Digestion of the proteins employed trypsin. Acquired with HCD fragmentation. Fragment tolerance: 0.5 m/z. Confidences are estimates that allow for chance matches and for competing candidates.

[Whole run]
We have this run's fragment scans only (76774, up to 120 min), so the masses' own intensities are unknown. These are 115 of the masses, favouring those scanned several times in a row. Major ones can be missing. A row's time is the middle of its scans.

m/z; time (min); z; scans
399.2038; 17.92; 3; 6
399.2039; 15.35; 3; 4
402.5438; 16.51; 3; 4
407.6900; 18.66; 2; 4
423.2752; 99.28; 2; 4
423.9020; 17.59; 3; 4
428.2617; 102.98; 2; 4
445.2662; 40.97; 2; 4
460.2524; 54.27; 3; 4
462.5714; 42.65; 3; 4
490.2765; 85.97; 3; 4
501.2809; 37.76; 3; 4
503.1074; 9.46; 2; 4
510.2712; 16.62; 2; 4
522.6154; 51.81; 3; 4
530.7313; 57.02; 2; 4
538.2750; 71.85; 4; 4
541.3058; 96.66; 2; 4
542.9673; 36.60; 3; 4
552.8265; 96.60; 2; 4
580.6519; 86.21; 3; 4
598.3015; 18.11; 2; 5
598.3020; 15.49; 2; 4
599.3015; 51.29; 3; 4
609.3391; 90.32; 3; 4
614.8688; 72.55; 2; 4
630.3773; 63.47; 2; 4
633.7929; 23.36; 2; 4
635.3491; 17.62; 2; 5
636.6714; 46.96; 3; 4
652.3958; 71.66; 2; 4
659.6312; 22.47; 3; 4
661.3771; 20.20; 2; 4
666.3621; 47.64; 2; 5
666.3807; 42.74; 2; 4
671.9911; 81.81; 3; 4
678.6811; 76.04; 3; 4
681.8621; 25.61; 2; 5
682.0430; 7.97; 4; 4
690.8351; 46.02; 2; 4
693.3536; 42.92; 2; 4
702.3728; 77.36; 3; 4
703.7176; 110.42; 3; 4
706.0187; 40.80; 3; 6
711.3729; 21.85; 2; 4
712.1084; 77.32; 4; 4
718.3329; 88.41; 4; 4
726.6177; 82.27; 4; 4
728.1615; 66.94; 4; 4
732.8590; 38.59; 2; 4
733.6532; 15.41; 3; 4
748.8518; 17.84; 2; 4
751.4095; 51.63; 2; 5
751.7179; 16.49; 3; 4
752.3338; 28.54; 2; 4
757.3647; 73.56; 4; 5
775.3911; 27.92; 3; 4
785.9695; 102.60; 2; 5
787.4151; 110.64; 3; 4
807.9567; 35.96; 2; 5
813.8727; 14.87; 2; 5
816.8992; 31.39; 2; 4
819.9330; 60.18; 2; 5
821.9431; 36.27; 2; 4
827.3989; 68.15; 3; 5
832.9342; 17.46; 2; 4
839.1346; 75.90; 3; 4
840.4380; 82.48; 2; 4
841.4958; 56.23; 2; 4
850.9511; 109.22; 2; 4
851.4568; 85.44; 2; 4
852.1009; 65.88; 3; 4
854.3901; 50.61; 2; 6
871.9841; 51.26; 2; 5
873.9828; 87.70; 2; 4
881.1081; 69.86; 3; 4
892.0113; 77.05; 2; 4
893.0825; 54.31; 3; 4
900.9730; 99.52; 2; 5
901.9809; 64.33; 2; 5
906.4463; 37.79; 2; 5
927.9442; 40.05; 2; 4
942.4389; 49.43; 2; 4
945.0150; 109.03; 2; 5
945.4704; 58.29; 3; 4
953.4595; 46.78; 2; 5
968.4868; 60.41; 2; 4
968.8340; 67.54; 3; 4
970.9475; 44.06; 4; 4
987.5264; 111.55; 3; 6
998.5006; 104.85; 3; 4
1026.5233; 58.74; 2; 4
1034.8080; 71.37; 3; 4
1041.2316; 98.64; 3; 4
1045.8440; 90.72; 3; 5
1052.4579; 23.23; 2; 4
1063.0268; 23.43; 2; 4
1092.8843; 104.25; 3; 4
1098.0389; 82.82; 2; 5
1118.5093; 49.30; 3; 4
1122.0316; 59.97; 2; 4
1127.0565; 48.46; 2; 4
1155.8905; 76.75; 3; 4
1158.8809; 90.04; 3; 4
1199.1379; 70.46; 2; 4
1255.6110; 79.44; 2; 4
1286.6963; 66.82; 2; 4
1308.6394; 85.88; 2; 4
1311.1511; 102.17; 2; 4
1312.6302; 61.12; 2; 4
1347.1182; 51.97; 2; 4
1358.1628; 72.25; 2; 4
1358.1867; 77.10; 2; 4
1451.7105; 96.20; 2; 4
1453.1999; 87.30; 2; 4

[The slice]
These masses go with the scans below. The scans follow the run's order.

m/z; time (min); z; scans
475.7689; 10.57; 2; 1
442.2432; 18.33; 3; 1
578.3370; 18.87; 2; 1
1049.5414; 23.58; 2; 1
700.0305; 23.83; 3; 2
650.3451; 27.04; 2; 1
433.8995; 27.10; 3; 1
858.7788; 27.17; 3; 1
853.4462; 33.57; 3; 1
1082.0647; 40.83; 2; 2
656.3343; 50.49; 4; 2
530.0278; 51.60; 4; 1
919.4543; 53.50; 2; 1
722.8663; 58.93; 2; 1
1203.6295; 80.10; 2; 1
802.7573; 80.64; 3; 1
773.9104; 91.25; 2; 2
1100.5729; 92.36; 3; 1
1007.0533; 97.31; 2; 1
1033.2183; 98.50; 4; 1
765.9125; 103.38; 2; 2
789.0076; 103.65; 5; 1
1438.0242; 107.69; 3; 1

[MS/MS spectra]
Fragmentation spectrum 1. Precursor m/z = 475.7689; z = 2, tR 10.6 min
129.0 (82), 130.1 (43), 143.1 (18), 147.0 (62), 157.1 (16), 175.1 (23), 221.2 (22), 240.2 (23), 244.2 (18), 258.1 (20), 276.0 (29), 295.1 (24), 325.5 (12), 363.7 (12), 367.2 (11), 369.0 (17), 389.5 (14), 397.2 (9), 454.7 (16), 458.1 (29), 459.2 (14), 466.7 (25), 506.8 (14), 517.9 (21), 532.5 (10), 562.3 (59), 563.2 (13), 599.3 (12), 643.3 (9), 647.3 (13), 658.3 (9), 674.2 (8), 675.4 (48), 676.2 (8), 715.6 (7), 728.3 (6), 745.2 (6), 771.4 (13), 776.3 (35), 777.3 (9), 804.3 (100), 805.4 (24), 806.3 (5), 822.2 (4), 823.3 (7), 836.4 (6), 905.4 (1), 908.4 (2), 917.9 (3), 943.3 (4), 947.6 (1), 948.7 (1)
What each peak is: a1 = 129.0, y1 = 147.0, y2-H2O = 258.1, y2 = 276.0, p-H2O++ = 466.7, b4 = 562.3, b4 iso1 = 563.2, b5-NH3 = 658.3, b5 = 675.4, b5 iso1 = 676.2, b6 = 804.3, b6 iso1 = 805.4
Leading candidate: RLYELEK (prob. 65%)

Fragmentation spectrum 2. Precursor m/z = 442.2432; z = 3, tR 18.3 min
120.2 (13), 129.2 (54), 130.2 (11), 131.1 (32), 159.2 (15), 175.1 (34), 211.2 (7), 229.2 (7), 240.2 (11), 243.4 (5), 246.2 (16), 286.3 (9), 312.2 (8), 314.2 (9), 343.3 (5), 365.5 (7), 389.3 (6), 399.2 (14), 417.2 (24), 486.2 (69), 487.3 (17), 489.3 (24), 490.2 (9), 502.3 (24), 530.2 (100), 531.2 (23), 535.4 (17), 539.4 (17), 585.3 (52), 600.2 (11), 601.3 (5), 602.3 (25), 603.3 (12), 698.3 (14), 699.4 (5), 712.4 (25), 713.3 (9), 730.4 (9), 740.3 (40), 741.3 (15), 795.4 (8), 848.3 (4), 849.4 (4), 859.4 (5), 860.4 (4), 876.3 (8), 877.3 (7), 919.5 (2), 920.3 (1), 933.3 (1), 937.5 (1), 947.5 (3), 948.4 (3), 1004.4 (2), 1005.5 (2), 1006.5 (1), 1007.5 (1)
What each peak is: a1 = 129.2, y1 = 175.1, b2 = 286.3, y2 = 312.2, b5++ = 314.2, y3 = 399.2, b3 = 417.2, y4 = 486.2, y4 iso1 = 487.3, a4 = 502.3, b4 = 530.2, b4 iso1 = 531.2, y5 = 585.3, y6 = 698.3, y6 iso1 = 699.4, b6 = 740.3, b6 iso1 = 741.3, y7 = 795.4
Leading candidate: REMLPLVSSHR (prob. 99%)

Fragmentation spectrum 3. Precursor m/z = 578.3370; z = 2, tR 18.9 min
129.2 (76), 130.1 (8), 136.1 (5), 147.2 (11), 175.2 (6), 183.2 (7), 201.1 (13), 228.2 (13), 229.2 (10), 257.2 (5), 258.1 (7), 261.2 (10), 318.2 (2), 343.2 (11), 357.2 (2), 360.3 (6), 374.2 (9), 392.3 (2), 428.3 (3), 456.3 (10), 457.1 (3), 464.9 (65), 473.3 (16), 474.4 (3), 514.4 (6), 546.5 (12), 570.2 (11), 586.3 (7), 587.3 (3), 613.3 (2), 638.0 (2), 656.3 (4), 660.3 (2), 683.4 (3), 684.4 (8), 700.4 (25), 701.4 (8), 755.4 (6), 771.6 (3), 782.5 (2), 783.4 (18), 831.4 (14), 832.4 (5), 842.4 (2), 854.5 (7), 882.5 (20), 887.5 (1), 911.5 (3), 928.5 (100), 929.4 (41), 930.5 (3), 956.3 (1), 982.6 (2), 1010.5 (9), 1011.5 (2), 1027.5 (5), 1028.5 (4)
What each peak is: y1 = 175.2, b2 = 228.2, y3-NH3 = 357.2, y3 = 374.2, a4 = 428.3, b4 = 456.3, b4 iso1 = 457.1, y8++ = 464.9, y4 = 473.3, y4 iso1 = 474.4, y9++ = 514.4, y5 = 586.3, y5 iso1 = 587.3, y6 = 700.4, y6 iso1 = 701.4, b7 = 782.5, y7 = 831.4, y7 iso1 = 832.4, y8-NH3 = 911.5, y8 = 928.5, y8 iso1 = 929.4, y9-NH3 = 1010.5, y9-NH3 iso1 = 1011.5, y9 = 1027.5, y9 iso1 = 1028.5
Leading candidate: KVPMNIVAQR (prob. 99%)

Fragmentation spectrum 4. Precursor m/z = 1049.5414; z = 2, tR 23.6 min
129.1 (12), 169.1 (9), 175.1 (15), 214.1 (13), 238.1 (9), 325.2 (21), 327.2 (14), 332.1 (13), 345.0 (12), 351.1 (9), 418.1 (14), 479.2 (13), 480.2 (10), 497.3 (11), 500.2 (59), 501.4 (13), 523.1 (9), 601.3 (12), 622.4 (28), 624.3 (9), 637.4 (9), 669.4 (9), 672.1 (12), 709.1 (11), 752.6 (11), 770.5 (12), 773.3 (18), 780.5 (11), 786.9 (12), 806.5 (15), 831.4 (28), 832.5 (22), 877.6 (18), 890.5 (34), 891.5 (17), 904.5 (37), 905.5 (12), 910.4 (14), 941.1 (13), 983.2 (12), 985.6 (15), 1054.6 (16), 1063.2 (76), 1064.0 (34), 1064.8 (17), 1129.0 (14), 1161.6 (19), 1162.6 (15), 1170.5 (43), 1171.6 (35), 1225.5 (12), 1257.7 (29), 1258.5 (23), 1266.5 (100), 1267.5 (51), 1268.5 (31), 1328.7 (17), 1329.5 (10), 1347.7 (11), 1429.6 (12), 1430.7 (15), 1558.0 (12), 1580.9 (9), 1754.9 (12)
What each peak is: y1-H2O = 129.1, b4-H2O = 327.2, y4 = 332.1, b4 = 345.0, y6 = 500.2, y6 iso1 = 501.4, y7 = 601.3, b7 = 669.4, b8 or y17-H2O++ = 770.5, y9 = 773.3, y19++ = 877.6, b10-H2O = 910.4, y13 = 1170.5, y13 iso1 = 1171.6, y14 = 1257.7, y14 iso1 = 1258.5, y15 = 1328.7, y15 iso1 = 1329.5, y16 = 1429.6
Leading candidate: ATTAPVQTASPAQTTATPAAGGK (prob. 99%)

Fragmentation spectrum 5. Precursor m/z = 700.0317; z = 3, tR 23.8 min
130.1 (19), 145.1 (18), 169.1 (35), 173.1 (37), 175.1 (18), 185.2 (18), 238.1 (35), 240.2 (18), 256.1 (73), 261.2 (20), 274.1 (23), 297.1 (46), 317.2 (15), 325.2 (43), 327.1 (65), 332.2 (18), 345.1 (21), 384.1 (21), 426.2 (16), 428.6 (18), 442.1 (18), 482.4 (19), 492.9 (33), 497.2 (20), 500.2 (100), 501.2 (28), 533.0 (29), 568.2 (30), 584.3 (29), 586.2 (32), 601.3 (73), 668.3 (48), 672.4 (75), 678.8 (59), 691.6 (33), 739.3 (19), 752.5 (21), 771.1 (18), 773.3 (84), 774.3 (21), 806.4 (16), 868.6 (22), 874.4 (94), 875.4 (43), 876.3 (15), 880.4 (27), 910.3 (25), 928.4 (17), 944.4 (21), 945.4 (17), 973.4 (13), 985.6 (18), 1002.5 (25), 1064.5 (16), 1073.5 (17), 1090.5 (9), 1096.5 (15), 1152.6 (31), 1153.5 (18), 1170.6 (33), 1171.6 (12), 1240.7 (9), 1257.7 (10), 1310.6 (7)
Same neutral mass as scan 4, at another charge and at about the same time. Recurring here: that scan's b4, y4, y6, y7, y9, y13 and y14.
What each peak is: y1-NH3 = 130.1, a2 = 145.1, b2 = 173.1, b3-H2O = 256.1, y3 = 261.2, b3 = 274.1, a4 = 317.2, b4-H2O = 327.1, y4 = 332.2, b4 = 345.1, b5 = 442.1, y6 = 500.2, y6 iso1 = 501.2, y7-NH3 = 584.3, y13++ = 586.2, y7 = 601.3, y8 = 672.4, b8-H2O = 752.5, y9 = 773.3, y9 iso1 = 774.3, y19-H2O++ = 868.6, y10 = 874.4, y10 iso1 = 875.4, b10 = 928.4, y11 = 1002.5, y12 = 1073.5, b12 = 1096.5, y13 = 1170.6, y13 iso1 = 1171.6, y14 = 1257.7, y15-H2O = 1310.6
Leading candidate: ATTAPVQTASPAQTTATPAAGGK (prob. 99%)

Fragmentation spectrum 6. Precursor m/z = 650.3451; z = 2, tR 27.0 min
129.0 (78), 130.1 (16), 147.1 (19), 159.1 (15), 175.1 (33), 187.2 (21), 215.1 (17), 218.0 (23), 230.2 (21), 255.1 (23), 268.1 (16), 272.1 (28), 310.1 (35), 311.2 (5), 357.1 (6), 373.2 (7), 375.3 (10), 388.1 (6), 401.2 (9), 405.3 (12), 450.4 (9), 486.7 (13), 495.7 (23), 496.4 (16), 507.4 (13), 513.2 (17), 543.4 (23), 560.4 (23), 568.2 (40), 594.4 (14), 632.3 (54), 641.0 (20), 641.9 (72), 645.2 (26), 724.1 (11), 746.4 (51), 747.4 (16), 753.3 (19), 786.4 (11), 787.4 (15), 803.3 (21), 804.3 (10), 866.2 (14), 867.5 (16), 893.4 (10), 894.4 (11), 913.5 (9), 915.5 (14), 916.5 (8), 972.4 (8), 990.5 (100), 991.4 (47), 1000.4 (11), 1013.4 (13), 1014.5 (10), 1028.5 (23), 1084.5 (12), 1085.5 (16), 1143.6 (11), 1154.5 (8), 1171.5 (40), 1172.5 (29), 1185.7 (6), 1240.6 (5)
What each peak is: a1 = 129.0, y1 = 175.1, b2-NH3 or y2-NH3 = 255.1, y2 or b2 = 272.1, y5 = 513.2, b7 = 787.4, y9 = 915.5, y9 iso1 = 916.5, y10 or b10 = 1028.5, y11 = 1143.6
Leading candidate: RDIAMAEAGIPR (prob. 99%)

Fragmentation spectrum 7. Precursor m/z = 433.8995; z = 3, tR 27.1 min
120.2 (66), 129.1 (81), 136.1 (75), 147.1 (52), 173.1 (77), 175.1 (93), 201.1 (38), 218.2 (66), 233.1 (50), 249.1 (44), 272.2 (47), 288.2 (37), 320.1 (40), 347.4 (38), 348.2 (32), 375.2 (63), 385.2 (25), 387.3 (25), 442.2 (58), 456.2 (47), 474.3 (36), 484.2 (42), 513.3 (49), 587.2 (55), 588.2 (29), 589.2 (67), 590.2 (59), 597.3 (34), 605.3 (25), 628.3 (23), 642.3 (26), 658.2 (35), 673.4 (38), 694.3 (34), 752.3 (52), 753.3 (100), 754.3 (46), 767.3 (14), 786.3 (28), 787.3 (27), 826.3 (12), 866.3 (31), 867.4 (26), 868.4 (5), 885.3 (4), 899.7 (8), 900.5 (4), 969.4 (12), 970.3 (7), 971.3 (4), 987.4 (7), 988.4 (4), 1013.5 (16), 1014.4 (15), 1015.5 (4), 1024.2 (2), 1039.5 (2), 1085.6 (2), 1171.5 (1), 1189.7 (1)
What each peak is: a1 = 129.1, y1 = 175.1, y2 = 272.2, y3 or b3 = 385.2, y4 = 442.2, b4 = 456.2, y5 = 513.3, b5 = 587.2, y6 = 642.3, b6 = 658.2
Leading candidate: RDIAMAEAGIPR (prob. 99%)

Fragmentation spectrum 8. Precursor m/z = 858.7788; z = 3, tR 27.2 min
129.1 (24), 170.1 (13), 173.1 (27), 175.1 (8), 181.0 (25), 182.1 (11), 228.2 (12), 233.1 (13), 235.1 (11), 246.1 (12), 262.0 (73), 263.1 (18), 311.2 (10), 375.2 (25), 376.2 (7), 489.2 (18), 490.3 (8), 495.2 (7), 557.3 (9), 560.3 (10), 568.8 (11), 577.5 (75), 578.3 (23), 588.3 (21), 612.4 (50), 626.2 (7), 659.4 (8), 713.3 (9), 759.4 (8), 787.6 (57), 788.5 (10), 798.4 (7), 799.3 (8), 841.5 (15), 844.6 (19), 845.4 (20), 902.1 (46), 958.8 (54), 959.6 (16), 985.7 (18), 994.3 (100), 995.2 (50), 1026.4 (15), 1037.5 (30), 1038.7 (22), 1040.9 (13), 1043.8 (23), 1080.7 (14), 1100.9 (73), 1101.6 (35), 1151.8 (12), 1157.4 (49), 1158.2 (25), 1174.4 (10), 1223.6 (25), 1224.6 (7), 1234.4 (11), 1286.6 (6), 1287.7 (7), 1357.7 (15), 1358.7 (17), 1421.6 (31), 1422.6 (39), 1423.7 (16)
What each peak is: y1 = 175.1, b2 or y2 = 262.0, b3 = 375.2, b3 iso1 = 376.2, b4 = 489.2, b4 iso1 = 490.3, y5 = 557.3, b5 = 588.3, b6 = 659.4, y7 = 713.3, y14++ = 759.4, y15++ = 787.6, y8 = 841.5, y16++ = 845.4, y17++ = 902.1, y18++ = 958.8, y19++ = 994.3, y10 = 1037.5, y10 iso1 = 1038.7, y20++ = 1043.8, y21++ = 1100.9, y22++ or b22++ = 1157.4
Leading candidate: NM[Oxidation]INVALNN[Deamidated]GTLQHPVKGVHTGSR (prob. 70%); else NM[Oxidation]INVALN[Deamidated]NGTLQHPVKGVHTGSR (prob. 15%); else NM[Oxidation]INVALNNGTLQ[Deamidated]HPVKGVHTGSR (prob. 10%)

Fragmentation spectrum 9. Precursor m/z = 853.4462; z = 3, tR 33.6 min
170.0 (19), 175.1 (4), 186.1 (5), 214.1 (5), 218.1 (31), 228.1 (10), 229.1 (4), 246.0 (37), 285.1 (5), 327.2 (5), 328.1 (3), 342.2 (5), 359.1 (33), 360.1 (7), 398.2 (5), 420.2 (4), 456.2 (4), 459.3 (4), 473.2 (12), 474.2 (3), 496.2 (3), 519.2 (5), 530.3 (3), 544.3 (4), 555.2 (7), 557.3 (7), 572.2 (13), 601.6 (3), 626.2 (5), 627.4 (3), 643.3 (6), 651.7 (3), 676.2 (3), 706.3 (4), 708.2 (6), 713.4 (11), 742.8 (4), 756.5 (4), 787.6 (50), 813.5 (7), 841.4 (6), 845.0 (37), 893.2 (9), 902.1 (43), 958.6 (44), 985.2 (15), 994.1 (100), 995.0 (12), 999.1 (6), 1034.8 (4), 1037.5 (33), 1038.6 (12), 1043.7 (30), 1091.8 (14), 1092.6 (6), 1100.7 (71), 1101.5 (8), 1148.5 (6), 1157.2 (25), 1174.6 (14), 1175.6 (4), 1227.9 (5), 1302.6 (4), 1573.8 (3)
What each peak is: y1 = 175.1, a2 = 218.1, b2-H2O = 228.1, b2 = 246.0, b3-NH3 = 342.2, b3 = 359.1, b3 iso1 = 360.1, y4 = 420.2, b4-NH3 = 456.2, b4 = 473.2, b4 iso1 = 474.2, b5-NH3 = 555.2, y5 = 557.3, b5 = 572.2, b6-NH3 = 626.2, y12++ = 651.7, y7 = 713.4, b7 = 756.5, y15++ = 787.6, y8 = 841.4, y16++ = 845.0, y17-H2O++ = 893.2, y17++ = 902.1, y18++ = 958.6, y19-H2O++ = 985.2, y19++ = 994.1, y10 = 1037.5, y10 iso1 = 1038.6, y20++ = 1043.7, y21-H2O++ = 1091.8, y21++ = 1100.7, y22++ = 1157.2, y11 = 1174.6, y11 iso1 = 1175.6, y12 = 1302.6, y15 = 1573.8
Leading candidate: NMINVALNN[Deamidated]GTLQHPVKGVHTGSR (prob. 98%)

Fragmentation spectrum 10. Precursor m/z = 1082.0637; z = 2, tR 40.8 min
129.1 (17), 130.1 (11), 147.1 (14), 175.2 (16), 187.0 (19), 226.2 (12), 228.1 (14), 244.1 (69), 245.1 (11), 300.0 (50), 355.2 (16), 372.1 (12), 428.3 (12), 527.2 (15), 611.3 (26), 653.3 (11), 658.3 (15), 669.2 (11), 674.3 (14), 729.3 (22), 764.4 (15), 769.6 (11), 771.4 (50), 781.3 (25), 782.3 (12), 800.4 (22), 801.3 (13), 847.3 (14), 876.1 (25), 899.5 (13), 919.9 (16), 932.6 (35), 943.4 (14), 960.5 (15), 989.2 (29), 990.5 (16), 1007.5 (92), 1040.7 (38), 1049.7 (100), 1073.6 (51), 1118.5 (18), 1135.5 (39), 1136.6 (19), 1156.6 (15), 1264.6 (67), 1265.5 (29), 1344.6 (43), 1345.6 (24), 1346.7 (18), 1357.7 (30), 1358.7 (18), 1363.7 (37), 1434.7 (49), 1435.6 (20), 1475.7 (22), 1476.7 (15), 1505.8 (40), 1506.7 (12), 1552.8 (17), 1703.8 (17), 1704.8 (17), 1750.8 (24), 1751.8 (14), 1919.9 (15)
What each peak is: y1-H2O = 129.1, y1 = 147.1, b2 = 187.0, y2-H2O = 226.2, y2 = 244.1, b3 = 300.0, y3-NH3 = 355.2, y3 = 372.1, b6 = 527.2, y6 = 611.3, b7 = 658.3, b8 = 729.3, y7-NH3 = 764.4, y7 = 781.3, b9 = 800.4, b9 iso1 = 801.3, y17++ = 876.1, b10 = 899.5, y18++ = 932.6, b19++ = 960.5, y19++ = 989.2, y9-NH3 = 990.5, y9 = 1007.5, y10-NH3 = 1118.5, y10 = 1135.5, y10 iso1 = 1136.6, b12 = 1156.6, y11 = 1264.6, y11 iso1 = 1265.5, y12 = 1363.7, y13 = 1434.7, y13 iso1 = 1435.6, y14 = 1505.8, y14 iso1 = 1506.7, b15 = 1552.8, b17-NH3 = 1703.8, b17-NH3 iso1 = 1704.8, y17 = 1750.8, y17 iso1 = 1751.8, b19 = 1919.9
Leading candidate: GEILGGMAAVEQPEK[Acetyl]PAAQPK (prob. 50%)

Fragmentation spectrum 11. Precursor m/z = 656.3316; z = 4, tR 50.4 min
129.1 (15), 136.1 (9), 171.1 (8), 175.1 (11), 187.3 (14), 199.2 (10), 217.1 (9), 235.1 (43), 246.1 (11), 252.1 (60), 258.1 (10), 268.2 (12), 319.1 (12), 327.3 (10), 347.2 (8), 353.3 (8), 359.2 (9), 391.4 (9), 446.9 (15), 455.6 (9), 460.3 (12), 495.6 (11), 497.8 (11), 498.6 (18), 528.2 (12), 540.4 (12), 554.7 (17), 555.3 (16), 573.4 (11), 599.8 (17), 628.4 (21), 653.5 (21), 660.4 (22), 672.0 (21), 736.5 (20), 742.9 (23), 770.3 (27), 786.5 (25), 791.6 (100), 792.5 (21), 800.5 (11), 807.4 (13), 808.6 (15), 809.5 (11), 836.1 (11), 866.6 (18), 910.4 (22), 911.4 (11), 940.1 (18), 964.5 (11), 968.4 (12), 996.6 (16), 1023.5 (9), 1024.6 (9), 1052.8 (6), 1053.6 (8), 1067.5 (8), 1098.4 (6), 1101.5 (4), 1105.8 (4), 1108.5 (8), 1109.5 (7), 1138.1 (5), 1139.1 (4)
What each peak is: b1 = 171.1, y1 = 175.1, b5++ = 327.3, y3 = 359.2, b6++ = 391.4, y9++ = 497.8, b4 = 540.4, y11++ = 554.7, y12++ = 628.4, b5 = 653.5, y13++ = 672.0, y14++ = 736.5, b13++ = 786.5, y15-H2O++ = 791.6, y15++ = 800.5, b7 = 910.4, b7 iso1 = 911.4, b8 = 1023.5, y20++ = 1098.4, y11 = 1108.5
Leading candidate: [Acetyl]-QKQLLQELQESFGGPTGEHNSPR (prob. 75%); else QK[Acetyl]QLLQELQESFGGPTGEHNSPR (prob. 15%)

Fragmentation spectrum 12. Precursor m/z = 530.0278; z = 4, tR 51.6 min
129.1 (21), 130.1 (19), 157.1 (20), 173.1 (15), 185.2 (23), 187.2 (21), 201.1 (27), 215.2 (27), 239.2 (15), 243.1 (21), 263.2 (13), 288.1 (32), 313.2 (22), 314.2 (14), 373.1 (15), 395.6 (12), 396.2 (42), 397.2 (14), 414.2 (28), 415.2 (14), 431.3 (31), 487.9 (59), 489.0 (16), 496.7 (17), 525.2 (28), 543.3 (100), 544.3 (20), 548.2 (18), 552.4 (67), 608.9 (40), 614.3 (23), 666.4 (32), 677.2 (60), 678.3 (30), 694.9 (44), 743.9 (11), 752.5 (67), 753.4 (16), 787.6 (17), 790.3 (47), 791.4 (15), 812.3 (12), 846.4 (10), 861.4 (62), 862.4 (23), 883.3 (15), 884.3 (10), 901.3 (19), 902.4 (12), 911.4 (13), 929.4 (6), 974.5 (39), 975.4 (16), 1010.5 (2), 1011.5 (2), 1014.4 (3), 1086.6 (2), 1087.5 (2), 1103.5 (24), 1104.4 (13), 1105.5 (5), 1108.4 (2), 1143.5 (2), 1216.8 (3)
What each peak is: y1-H2O = 129.1, b3++ = 157.1, b3 = 313.2, b4-H2O = 396.2, b4 = 414.2, y7++ = 431.3, y8++ = 487.9, b5 = 543.3, b5 iso1 = 544.3, y4 = 548.2, y9++ = 552.4, y10++ = 608.9, b6 = 614.3, y11++ = 666.4, y5 = 677.2, y5 iso1 = 678.3, y12++ = 694.9, y13++ = 752.5, y6 = 790.3, y6 iso1 = 791.4, y7 = 861.4, y7 iso1 = 862.4, b9 = 901.3, b9 iso1 = 902.4, y8 = 974.5, y8 iso1 = 975.4, b10 = 1014.4, y9-NH3 = 1086.6, y9-NH3 iso1 = 1087.5, y9 = 1103.5, y9 iso1 = 1104.4, b11 = 1143.5, y10 = 1216.8
Leading candidate: KALTEAN[Deamidated]GDIELAIENMRK (prob. 98%)

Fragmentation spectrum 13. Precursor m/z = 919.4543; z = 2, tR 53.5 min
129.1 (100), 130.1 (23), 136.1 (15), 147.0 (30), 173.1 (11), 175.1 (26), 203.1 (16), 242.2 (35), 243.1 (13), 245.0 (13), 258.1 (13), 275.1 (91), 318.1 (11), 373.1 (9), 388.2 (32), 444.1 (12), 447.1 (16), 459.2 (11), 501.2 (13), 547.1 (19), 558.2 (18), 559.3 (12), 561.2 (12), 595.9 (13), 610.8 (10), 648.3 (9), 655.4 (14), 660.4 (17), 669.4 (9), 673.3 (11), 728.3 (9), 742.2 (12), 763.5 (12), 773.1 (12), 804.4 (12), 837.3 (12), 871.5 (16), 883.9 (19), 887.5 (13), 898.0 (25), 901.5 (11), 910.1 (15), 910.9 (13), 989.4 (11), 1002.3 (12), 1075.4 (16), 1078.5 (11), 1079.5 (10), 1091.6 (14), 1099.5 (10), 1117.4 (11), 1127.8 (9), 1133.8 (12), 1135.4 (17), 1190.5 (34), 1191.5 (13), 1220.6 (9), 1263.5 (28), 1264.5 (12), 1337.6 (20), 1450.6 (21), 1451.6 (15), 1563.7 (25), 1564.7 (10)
What each peak is: y1-H2O = 129.1, y1 = 147.0, a2 = 175.1, b2 = 203.1, y2-NH3 = 258.1, y2 = 275.1, b3 = 318.1, y3 = 388.2, b4 = 447.1, y4 = 501.2, a5 = 547.1, b5-NH3 = 558.2, b11++ = 595.9, y5 = 648.3, b12++ = 669.4, b7-H2O = 742.2, y6 = 763.5, y15++ = 883.9, b10 = 1075.4, y9 = 1078.5, b11 = 1190.5, b11 iso1 = 1191.5, y11 = 1263.5, y11 iso1 = 1264.5, b12 = 1337.6, b13 = 1450.6, b13 iso1 = 1451.6, b14 = 1563.7, b14 iso1 = 1564.7
Leading candidate: AMDEQGKSLDDFLIKQ (prob. 98%)

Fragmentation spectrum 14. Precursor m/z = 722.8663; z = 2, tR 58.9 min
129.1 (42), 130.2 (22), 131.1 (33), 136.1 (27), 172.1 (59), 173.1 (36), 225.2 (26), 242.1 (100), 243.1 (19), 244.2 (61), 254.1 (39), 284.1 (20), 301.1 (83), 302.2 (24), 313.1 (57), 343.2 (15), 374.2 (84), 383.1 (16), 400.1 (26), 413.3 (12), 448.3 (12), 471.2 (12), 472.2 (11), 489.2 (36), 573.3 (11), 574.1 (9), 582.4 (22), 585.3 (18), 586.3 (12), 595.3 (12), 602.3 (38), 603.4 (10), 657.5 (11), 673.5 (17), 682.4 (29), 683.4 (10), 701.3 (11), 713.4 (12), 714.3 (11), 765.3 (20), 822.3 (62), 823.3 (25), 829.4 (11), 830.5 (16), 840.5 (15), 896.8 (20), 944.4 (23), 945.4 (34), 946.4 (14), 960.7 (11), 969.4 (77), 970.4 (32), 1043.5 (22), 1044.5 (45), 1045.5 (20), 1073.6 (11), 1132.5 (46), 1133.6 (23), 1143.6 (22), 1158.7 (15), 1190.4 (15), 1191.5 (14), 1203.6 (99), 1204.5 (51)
What each peak is: Imm-Y = 136.1, b2-NH3 = 225.2, b2 = 242.1, b3 = 313.1, y3 = 374.2, y6++ = 383.1, a4 = 448.3, y4-H2O = 471.2, y4 = 489.2, y5-NH3 = 585.3, a5 = 595.3, y5 = 602.3, y5 iso1 = 603.4, y6 = 765.3, y7 = 822.3, y7 iso1 = 823.3, y8 = 969.4, y8 iso1 = 970.4, a9 = 1043.5, y9 = 1132.5, y9 iso1 = 1133.6, y10 = 1203.6, y10 iso1 = 1204.5
Leading candidate: LQAYFGYLN[Deamidated]QAR (prob. 95%)

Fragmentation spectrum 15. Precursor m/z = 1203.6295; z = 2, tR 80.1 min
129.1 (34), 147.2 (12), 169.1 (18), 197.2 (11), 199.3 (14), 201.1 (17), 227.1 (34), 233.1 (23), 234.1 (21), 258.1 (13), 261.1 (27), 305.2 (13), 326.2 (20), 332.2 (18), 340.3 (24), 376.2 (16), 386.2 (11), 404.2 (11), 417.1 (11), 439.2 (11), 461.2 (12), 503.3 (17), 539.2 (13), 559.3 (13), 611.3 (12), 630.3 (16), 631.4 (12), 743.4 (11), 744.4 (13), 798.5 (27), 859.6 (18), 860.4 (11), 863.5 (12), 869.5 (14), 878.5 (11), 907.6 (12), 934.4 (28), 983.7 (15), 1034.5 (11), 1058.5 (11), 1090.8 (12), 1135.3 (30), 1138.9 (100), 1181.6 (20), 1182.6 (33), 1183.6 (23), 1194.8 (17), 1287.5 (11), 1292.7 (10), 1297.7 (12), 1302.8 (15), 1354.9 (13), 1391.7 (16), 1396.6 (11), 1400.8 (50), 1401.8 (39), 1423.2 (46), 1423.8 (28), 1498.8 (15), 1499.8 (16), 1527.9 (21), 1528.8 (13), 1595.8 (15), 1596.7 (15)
What each peak is: y1-H2O = 129.1, y1 = 147.2, a2 = 199.3, b2 = 227.1, y3 = 305.2, b3 = 340.3, y4 = 376.2, y5 = 539.2, y16++ = 798.5, y9 = 869.5, b10 = 983.7, y22++ = 1090.8, p-H2O++ = 1194.8, y14 = 1423.8, y16 = 1595.8, y16 iso1 = 1596.7
Leading candidate: ILIIGSVN[Deamidated]GDRMPVAGMAAYAASK (prob. 85%)

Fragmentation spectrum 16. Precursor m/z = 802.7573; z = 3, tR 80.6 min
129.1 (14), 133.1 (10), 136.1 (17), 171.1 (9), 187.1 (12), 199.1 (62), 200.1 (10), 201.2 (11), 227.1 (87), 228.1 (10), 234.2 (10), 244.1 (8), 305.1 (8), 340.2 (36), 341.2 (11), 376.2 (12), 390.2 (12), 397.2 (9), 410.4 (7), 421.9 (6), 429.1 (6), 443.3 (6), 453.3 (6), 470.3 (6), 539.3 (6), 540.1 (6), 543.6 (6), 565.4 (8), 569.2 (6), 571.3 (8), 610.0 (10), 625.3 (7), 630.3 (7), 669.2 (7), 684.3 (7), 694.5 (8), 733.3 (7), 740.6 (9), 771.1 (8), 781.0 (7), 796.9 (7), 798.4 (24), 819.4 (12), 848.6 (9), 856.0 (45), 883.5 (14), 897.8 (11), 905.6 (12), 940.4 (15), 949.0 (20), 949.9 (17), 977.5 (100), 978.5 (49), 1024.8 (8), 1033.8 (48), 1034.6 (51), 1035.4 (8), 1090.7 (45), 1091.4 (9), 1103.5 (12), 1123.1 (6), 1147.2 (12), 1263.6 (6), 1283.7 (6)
The same neutral mass as scan 15, in a different charge state. Recurring here: that scan's b2, b3, y3, y4, y5 and y22++.
What each peak is: y1-H2O = 129.1, Imm-Y = 136.1, a2 = 199.1, b2 = 227.1, y2 = 234.2, y3 = 305.1, b3 = 340.2, y4 = 376.2, b4 = 453.3, y5 = 539.3, y13-H2O++ = 625.3, b13++ = 684.3, p-H2O+++ = 796.9, y17++ = 856.0, y18++ = 905.6, y10 = 940.4, y19++ = 949.0, y20++ = 977.5, y21++ = 1033.8, y22++ = 1090.7, y23++ = 1147.2
Leading candidate: ILIIGSVN[Deamidated]GDRMPVAGMAAYAASK (prob. 95%)

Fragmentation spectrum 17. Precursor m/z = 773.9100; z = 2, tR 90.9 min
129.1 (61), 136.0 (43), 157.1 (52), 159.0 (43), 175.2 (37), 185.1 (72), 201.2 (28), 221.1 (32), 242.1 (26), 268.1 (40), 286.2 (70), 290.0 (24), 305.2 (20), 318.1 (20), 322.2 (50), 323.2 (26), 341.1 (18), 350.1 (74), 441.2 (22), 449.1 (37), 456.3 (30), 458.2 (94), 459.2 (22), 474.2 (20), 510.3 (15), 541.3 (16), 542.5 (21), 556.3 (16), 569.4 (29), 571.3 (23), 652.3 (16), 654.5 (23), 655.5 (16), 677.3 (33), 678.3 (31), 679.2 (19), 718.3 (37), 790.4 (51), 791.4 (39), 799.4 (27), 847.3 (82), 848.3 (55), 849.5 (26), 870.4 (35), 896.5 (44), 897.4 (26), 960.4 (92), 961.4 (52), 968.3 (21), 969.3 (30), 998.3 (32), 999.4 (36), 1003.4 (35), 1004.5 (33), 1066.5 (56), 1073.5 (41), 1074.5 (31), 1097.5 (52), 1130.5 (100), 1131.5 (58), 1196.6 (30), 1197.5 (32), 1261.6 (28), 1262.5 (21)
What each peak is: a2 = 157.1, Imm-W = 159.0, y1 = 175.2, b2 = 185.1, b3-H2O = 268.1, b3 = 286.2, y3-NH3 = 441.2, b5-H2O = 456.3, y3 = 458.2, y3 iso1 = 459.2, b5 = 474.2, y4 = 571.3, y5 = 718.3, y6 = 847.3, y6 iso1 = 848.3, y7 = 960.4, y7 iso1 = 961.4, y8 = 1073.5, y8 iso1 = 1074.5, y9 = 1130.5, y9 iso1 = 1131.5, y10 = 1261.6, y10 iso1 = 1262.5
Leading candidate: LATMGLIEM[Oxidation]IPWR (prob. 99%)

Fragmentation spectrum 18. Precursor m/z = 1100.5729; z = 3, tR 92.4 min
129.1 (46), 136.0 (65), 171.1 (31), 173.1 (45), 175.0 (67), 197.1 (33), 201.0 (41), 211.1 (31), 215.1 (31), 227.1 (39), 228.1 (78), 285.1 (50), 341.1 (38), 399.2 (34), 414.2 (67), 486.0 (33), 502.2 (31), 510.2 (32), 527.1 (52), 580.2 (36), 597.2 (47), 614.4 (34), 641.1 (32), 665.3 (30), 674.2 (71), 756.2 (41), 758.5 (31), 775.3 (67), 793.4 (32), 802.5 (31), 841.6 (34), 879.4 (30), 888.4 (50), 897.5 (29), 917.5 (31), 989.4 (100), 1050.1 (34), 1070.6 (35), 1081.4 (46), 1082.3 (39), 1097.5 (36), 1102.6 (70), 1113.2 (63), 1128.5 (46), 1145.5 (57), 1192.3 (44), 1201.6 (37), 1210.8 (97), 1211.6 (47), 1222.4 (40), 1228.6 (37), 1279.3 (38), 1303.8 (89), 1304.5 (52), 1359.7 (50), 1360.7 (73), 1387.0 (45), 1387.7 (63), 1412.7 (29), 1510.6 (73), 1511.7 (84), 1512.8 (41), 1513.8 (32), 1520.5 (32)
What each peak is: Imm-Y = 136.0, y1 = 175.0, b2 = 228.1, b3 = 285.1, b4 = 414.2, y6 = 674.2, y7 = 775.3, y8 = 888.4, y9 = 989.4, b20++ = 1050.1, y10 = 1102.6, y11 = 1201.6, y26++ = 1387.7
Leading candidate: VQGEIPENADLKTLVGN[Deamidated]GYVVITITPSEGER (prob. 65%); else VQGEIPEN[Deamidated]ADLKTLVGNGYVVITITPSEGER (prob. 10%)

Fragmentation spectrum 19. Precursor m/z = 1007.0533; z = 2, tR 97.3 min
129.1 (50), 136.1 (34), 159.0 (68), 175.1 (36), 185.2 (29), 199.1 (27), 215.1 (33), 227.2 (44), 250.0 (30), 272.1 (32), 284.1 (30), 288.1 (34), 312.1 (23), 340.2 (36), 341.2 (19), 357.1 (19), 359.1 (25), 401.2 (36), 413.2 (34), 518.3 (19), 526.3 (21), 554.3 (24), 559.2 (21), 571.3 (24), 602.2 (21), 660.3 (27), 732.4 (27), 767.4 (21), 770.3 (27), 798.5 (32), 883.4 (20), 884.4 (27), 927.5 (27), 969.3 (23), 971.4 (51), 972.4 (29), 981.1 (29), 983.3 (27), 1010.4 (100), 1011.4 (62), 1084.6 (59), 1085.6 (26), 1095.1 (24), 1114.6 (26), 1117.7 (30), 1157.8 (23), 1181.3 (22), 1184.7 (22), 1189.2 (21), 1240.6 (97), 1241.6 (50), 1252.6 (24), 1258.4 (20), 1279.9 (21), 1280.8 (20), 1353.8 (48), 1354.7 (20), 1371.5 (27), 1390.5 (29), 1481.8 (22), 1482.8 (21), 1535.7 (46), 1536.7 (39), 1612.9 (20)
What each peak is: Imm-W = 159.0, y1 = 175.1, b2 = 215.1, y3 = 359.1, b3 = 401.2, b5 = 660.3, y14-H2O++ = 732.4, y9 = 971.4, y9 iso1 = 972.4, y10 = 1084.6, y10 iso1 = 1085.6, y12 = 1240.6, y12 iso1 = 1241.6, y13 = 1353.8, y13 iso1 = 1354.7, y14 = 1481.8, y14 iso1 = 1482.8, y15 = 1612.9
Leading candidate: TLWMQLGVINEQAAVLAR (prob. 99%)

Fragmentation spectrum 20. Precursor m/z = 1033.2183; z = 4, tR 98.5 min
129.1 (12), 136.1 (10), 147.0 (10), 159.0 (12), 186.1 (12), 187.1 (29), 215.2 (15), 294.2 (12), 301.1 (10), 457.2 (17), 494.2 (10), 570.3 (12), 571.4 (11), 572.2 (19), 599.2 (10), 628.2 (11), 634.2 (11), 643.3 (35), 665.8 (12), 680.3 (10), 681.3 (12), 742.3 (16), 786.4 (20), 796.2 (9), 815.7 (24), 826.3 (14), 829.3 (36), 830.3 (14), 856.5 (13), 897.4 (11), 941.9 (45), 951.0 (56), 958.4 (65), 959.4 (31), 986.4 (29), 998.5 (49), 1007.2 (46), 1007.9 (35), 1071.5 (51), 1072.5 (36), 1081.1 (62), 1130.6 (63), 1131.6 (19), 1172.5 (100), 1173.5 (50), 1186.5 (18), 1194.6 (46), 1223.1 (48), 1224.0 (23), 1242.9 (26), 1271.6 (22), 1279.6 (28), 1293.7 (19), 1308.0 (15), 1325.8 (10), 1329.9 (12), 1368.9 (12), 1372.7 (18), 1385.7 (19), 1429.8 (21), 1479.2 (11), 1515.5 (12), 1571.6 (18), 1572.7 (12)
What each peak is: y1-H2O = 129.1, Imm-Y = 136.1, y1 = 147.0, y2 = 294.2, b3 = 301.1, y3 = 457.2, y4 = 572.2, b11++ = 628.2, y5 = 643.3, b6 = 681.3, y6 = 742.3, b14++ = 786.4, b7 = 796.2, b22+++ = 815.7, y7 = 829.3, y7 iso1 = 830.3, b17++ = 951.0, y8 = 958.4, y8 iso1 = 959.4, b18-H2O++ = 998.5, b18++ = 1007.2, y9 = 1071.5, y9 iso1 = 1072.5, b19++ = 1081.1, b20++ = 1130.6, y10 = 1172.5, y10 iso1 = 1173.5, b21++ = 1194.6, y22++ or b22++ = 1223.1, y11 = 1271.6, b23++ or b35+++ = 1279.6, b24++ = 1308.0, b25++ = 1372.7, b14 = 1571.6, y14 = 1572.7
Leading candidate: DQGSRHDSEQDNSDNNTIFVQGLGEN[Deamidated]VTIESVADYFK (prob. 70%); else DQGSRHDSEQDNSDNNTIFVQGLGENVTIESVADYFK as its M+1 isotope (prob. 15%)

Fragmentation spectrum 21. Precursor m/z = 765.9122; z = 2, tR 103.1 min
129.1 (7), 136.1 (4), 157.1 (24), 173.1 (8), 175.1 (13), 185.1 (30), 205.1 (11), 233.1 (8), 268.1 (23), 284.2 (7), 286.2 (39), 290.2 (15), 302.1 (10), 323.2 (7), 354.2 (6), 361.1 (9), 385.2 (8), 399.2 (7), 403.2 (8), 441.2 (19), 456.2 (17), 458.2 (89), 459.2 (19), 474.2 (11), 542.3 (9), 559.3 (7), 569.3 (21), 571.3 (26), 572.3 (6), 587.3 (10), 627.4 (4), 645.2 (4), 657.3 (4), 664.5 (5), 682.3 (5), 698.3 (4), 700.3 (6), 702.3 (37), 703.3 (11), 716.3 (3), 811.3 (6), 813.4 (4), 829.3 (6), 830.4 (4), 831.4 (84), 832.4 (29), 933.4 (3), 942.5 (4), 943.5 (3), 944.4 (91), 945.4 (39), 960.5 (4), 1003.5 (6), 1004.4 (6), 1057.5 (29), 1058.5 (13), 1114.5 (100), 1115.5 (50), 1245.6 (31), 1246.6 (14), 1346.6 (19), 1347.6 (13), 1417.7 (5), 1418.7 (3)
Compared with scan 17, the neutral mass is about 16.00 Da lighter. Recurring here: scan 17's b2, b3, b5, y1, y3 and y4. Moved by the same mass: that scan's y5 to 702.3, y6 to 831.4, y7 to 944.4, y8 to 1057.5, y9 to 1114.5.
What each peak is: a2 or y1-H2O = 157.1, y1 = 175.1, b2 = 185.1, b3-H2O = 268.1, b3 = 286.2, y2 = 361.1, b4-H2O = 399.2, y3-NH3 = 441.2, b5-H2O = 456.2, y3 = 458.2, y3 iso1 = 459.2, b5 = 474.2, a6 = 559.3, b6-H2O = 569.3, y4 = 571.3, y4 iso1 = 572.3, b6 = 587.3, b7-H2O = 682.3, b7 = 700.3, y5 = 702.3, y5 iso1 = 703.3, b8-H2O = 811.3, y6-H2O = 813.4, b8 = 829.3, b8 iso1 = 830.4, y6 = 831.4, y6 iso1 = 832.4, b9-H2O = 942.5, b9-H2O iso1 = 943.5, y7 = 944.4, y7 iso1 = 945.4, b9 = 960.5, y8 = 1057.5, y8 iso1 = 1058.5, y9 = 1114.5, y9 iso1 = 1115.5, y10 = 1245.6, y10 iso1 = 1246.6, y11 = 1346.6, y11 iso1 = 1347.6, y12 = 1417.7, y12 iso1 = 1418.7
Leading candidate: LATMGLIEMIPWR (prob. 99%)

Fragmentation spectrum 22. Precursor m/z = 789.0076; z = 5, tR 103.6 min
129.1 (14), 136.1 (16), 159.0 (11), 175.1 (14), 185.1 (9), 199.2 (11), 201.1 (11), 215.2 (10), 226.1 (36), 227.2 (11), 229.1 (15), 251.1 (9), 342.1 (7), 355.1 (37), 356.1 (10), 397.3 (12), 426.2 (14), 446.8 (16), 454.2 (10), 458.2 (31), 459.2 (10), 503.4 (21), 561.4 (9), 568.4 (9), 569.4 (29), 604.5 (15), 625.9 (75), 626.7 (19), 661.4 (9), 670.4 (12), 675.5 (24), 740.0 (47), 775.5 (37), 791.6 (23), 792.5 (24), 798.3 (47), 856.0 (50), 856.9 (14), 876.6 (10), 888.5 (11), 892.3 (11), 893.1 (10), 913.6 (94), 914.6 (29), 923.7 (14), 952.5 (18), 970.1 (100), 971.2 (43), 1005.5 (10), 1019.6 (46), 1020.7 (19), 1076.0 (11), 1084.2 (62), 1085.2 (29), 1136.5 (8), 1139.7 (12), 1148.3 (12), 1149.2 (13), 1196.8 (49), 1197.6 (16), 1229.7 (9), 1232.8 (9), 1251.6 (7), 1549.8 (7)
What each peak is: Imm-Y = 136.1, y1 = 175.1, b2 = 251.1, b6++ = 397.3, b7++ = 446.8, y4 = 458.2, y4 iso1 = 459.2, b8++ = 503.4, b10++ = 625.9, y11++ or y6-NH3 = 670.4, b11++ = 675.5, b12++ = 740.0, b13++ = 775.5, y13++ = 791.6, y20+++ = 798.3, y14++ = 856.0, y15++ = 913.6, b16++ = 952.5, y16++ = 970.1, b8 = 1005.5, y17++ = 1019.6, y18++ = 1084.2, b9 = 1136.5, y19++ = 1148.3, y20++ = 1196.8, b13 = 1549.8
Leading candidate: LHK[Carbamyl]AHYVLMNVEAPQEVIDELETTFRFNDAVIR (prob. 90%)

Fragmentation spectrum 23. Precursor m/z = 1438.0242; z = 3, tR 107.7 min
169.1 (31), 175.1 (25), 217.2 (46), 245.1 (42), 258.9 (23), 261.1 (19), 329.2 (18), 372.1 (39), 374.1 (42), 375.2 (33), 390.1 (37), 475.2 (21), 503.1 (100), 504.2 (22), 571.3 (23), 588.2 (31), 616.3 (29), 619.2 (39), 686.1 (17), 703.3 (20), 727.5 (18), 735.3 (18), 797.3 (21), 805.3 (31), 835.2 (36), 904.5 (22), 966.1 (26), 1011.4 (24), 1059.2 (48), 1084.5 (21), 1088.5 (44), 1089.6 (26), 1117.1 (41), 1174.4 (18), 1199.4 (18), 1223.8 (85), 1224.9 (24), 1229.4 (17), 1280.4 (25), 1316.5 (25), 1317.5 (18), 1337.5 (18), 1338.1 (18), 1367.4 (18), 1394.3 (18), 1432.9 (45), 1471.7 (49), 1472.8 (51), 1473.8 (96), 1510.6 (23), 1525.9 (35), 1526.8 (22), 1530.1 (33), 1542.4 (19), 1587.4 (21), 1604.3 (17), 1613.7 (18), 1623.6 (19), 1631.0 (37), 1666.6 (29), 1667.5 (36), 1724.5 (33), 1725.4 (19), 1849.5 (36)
What each peak is: y1 = 175.1, a2 = 217.2, b2 = 245.1, b3 = 374.1, y3 = 375.2, a4 = 475.2, b4 = 503.1, b4 iso1 = 504.2, a5 = 588.2, b5 = 616.3, y5 = 619.2, b6 = 703.3, y13++ = 727.5, y7 = 805.3, y8 = 904.5, y17++ = 966.1, y19++ = 1059.2, y10 = 1088.5, y10 iso1 = 1089.6, y22++ = 1223.8, y23++ = 1280.4, y12 = 1316.5, y12 iso1 = 1317.5, y24++ = 1337.5, b12 = 1367.4, y28++ = 1530.1, y29++ = 1587.4, y30++ = 1631.0, y31++ = 1666.6
Leading candidate: LMEEISYDASDLSGQNITIDADYVSKHLDALVADEDLSR (prob. 99%)

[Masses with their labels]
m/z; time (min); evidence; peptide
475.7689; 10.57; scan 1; RLYELEK (uncertain)
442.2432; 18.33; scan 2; REMLPLVSSHR
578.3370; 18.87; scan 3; KVPMNIVAQR
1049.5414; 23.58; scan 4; ATTAPVQTASPAQTTATPAAGGK
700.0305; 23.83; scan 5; ATTAPVQTASPAQTTATPAAGGK
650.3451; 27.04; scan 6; RDIAMAEAGIPR
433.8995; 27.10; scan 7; RDIAMAEAGIPR
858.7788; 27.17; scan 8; NM[Oxidation]INVALNN[Deamidated]GTLQHPVKGVHTGSR (site uncertain)
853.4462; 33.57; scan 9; NMINVALNN[Deamidated]GTLQHPVKGVHTGSR
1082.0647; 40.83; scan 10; GEILGGMAAVEQPEK[Acetyl]PAAQPK (uncertain)
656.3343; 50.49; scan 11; [Acetyl]-QKQLLQELQESFGGPTGEHNSPR (site uncertain)
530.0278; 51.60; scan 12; KALTEAN[Deamidated]GDIELAIENMRK
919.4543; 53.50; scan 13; AMDEQGKSLDDFLIKQ
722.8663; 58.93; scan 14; LQAYFGYLN[Deamidated]QAR
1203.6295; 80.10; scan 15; ILIIGSVN[Deamidated]GDRMPVAGMAAYAASK
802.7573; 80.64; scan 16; ILIIGSVN[Deamidated]GDRMPVAGMAAYAASK
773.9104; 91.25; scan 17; LATMGLIEM[Oxidation]IPWR
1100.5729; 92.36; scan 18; VQGEIPENADLKTLVGN[Deamidated]GYVVITITPSEGER (uncertain)
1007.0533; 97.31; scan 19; TLWMQLGVINEQAAVLAR
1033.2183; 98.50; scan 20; DQGSRHDSEQDNSDNNTIFVQGLGEN[Deamidated]VTIESVADYFK (uncertain)
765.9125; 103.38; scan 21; LATMGLIEMIPWR
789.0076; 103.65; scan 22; LHK[Carbamyl]AHYVLMNVEAPQEVIDELETTFRFNDAVIR
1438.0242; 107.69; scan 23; LMEEISYDASDLSGQNITIDADYVSKHLDALVADEDLSR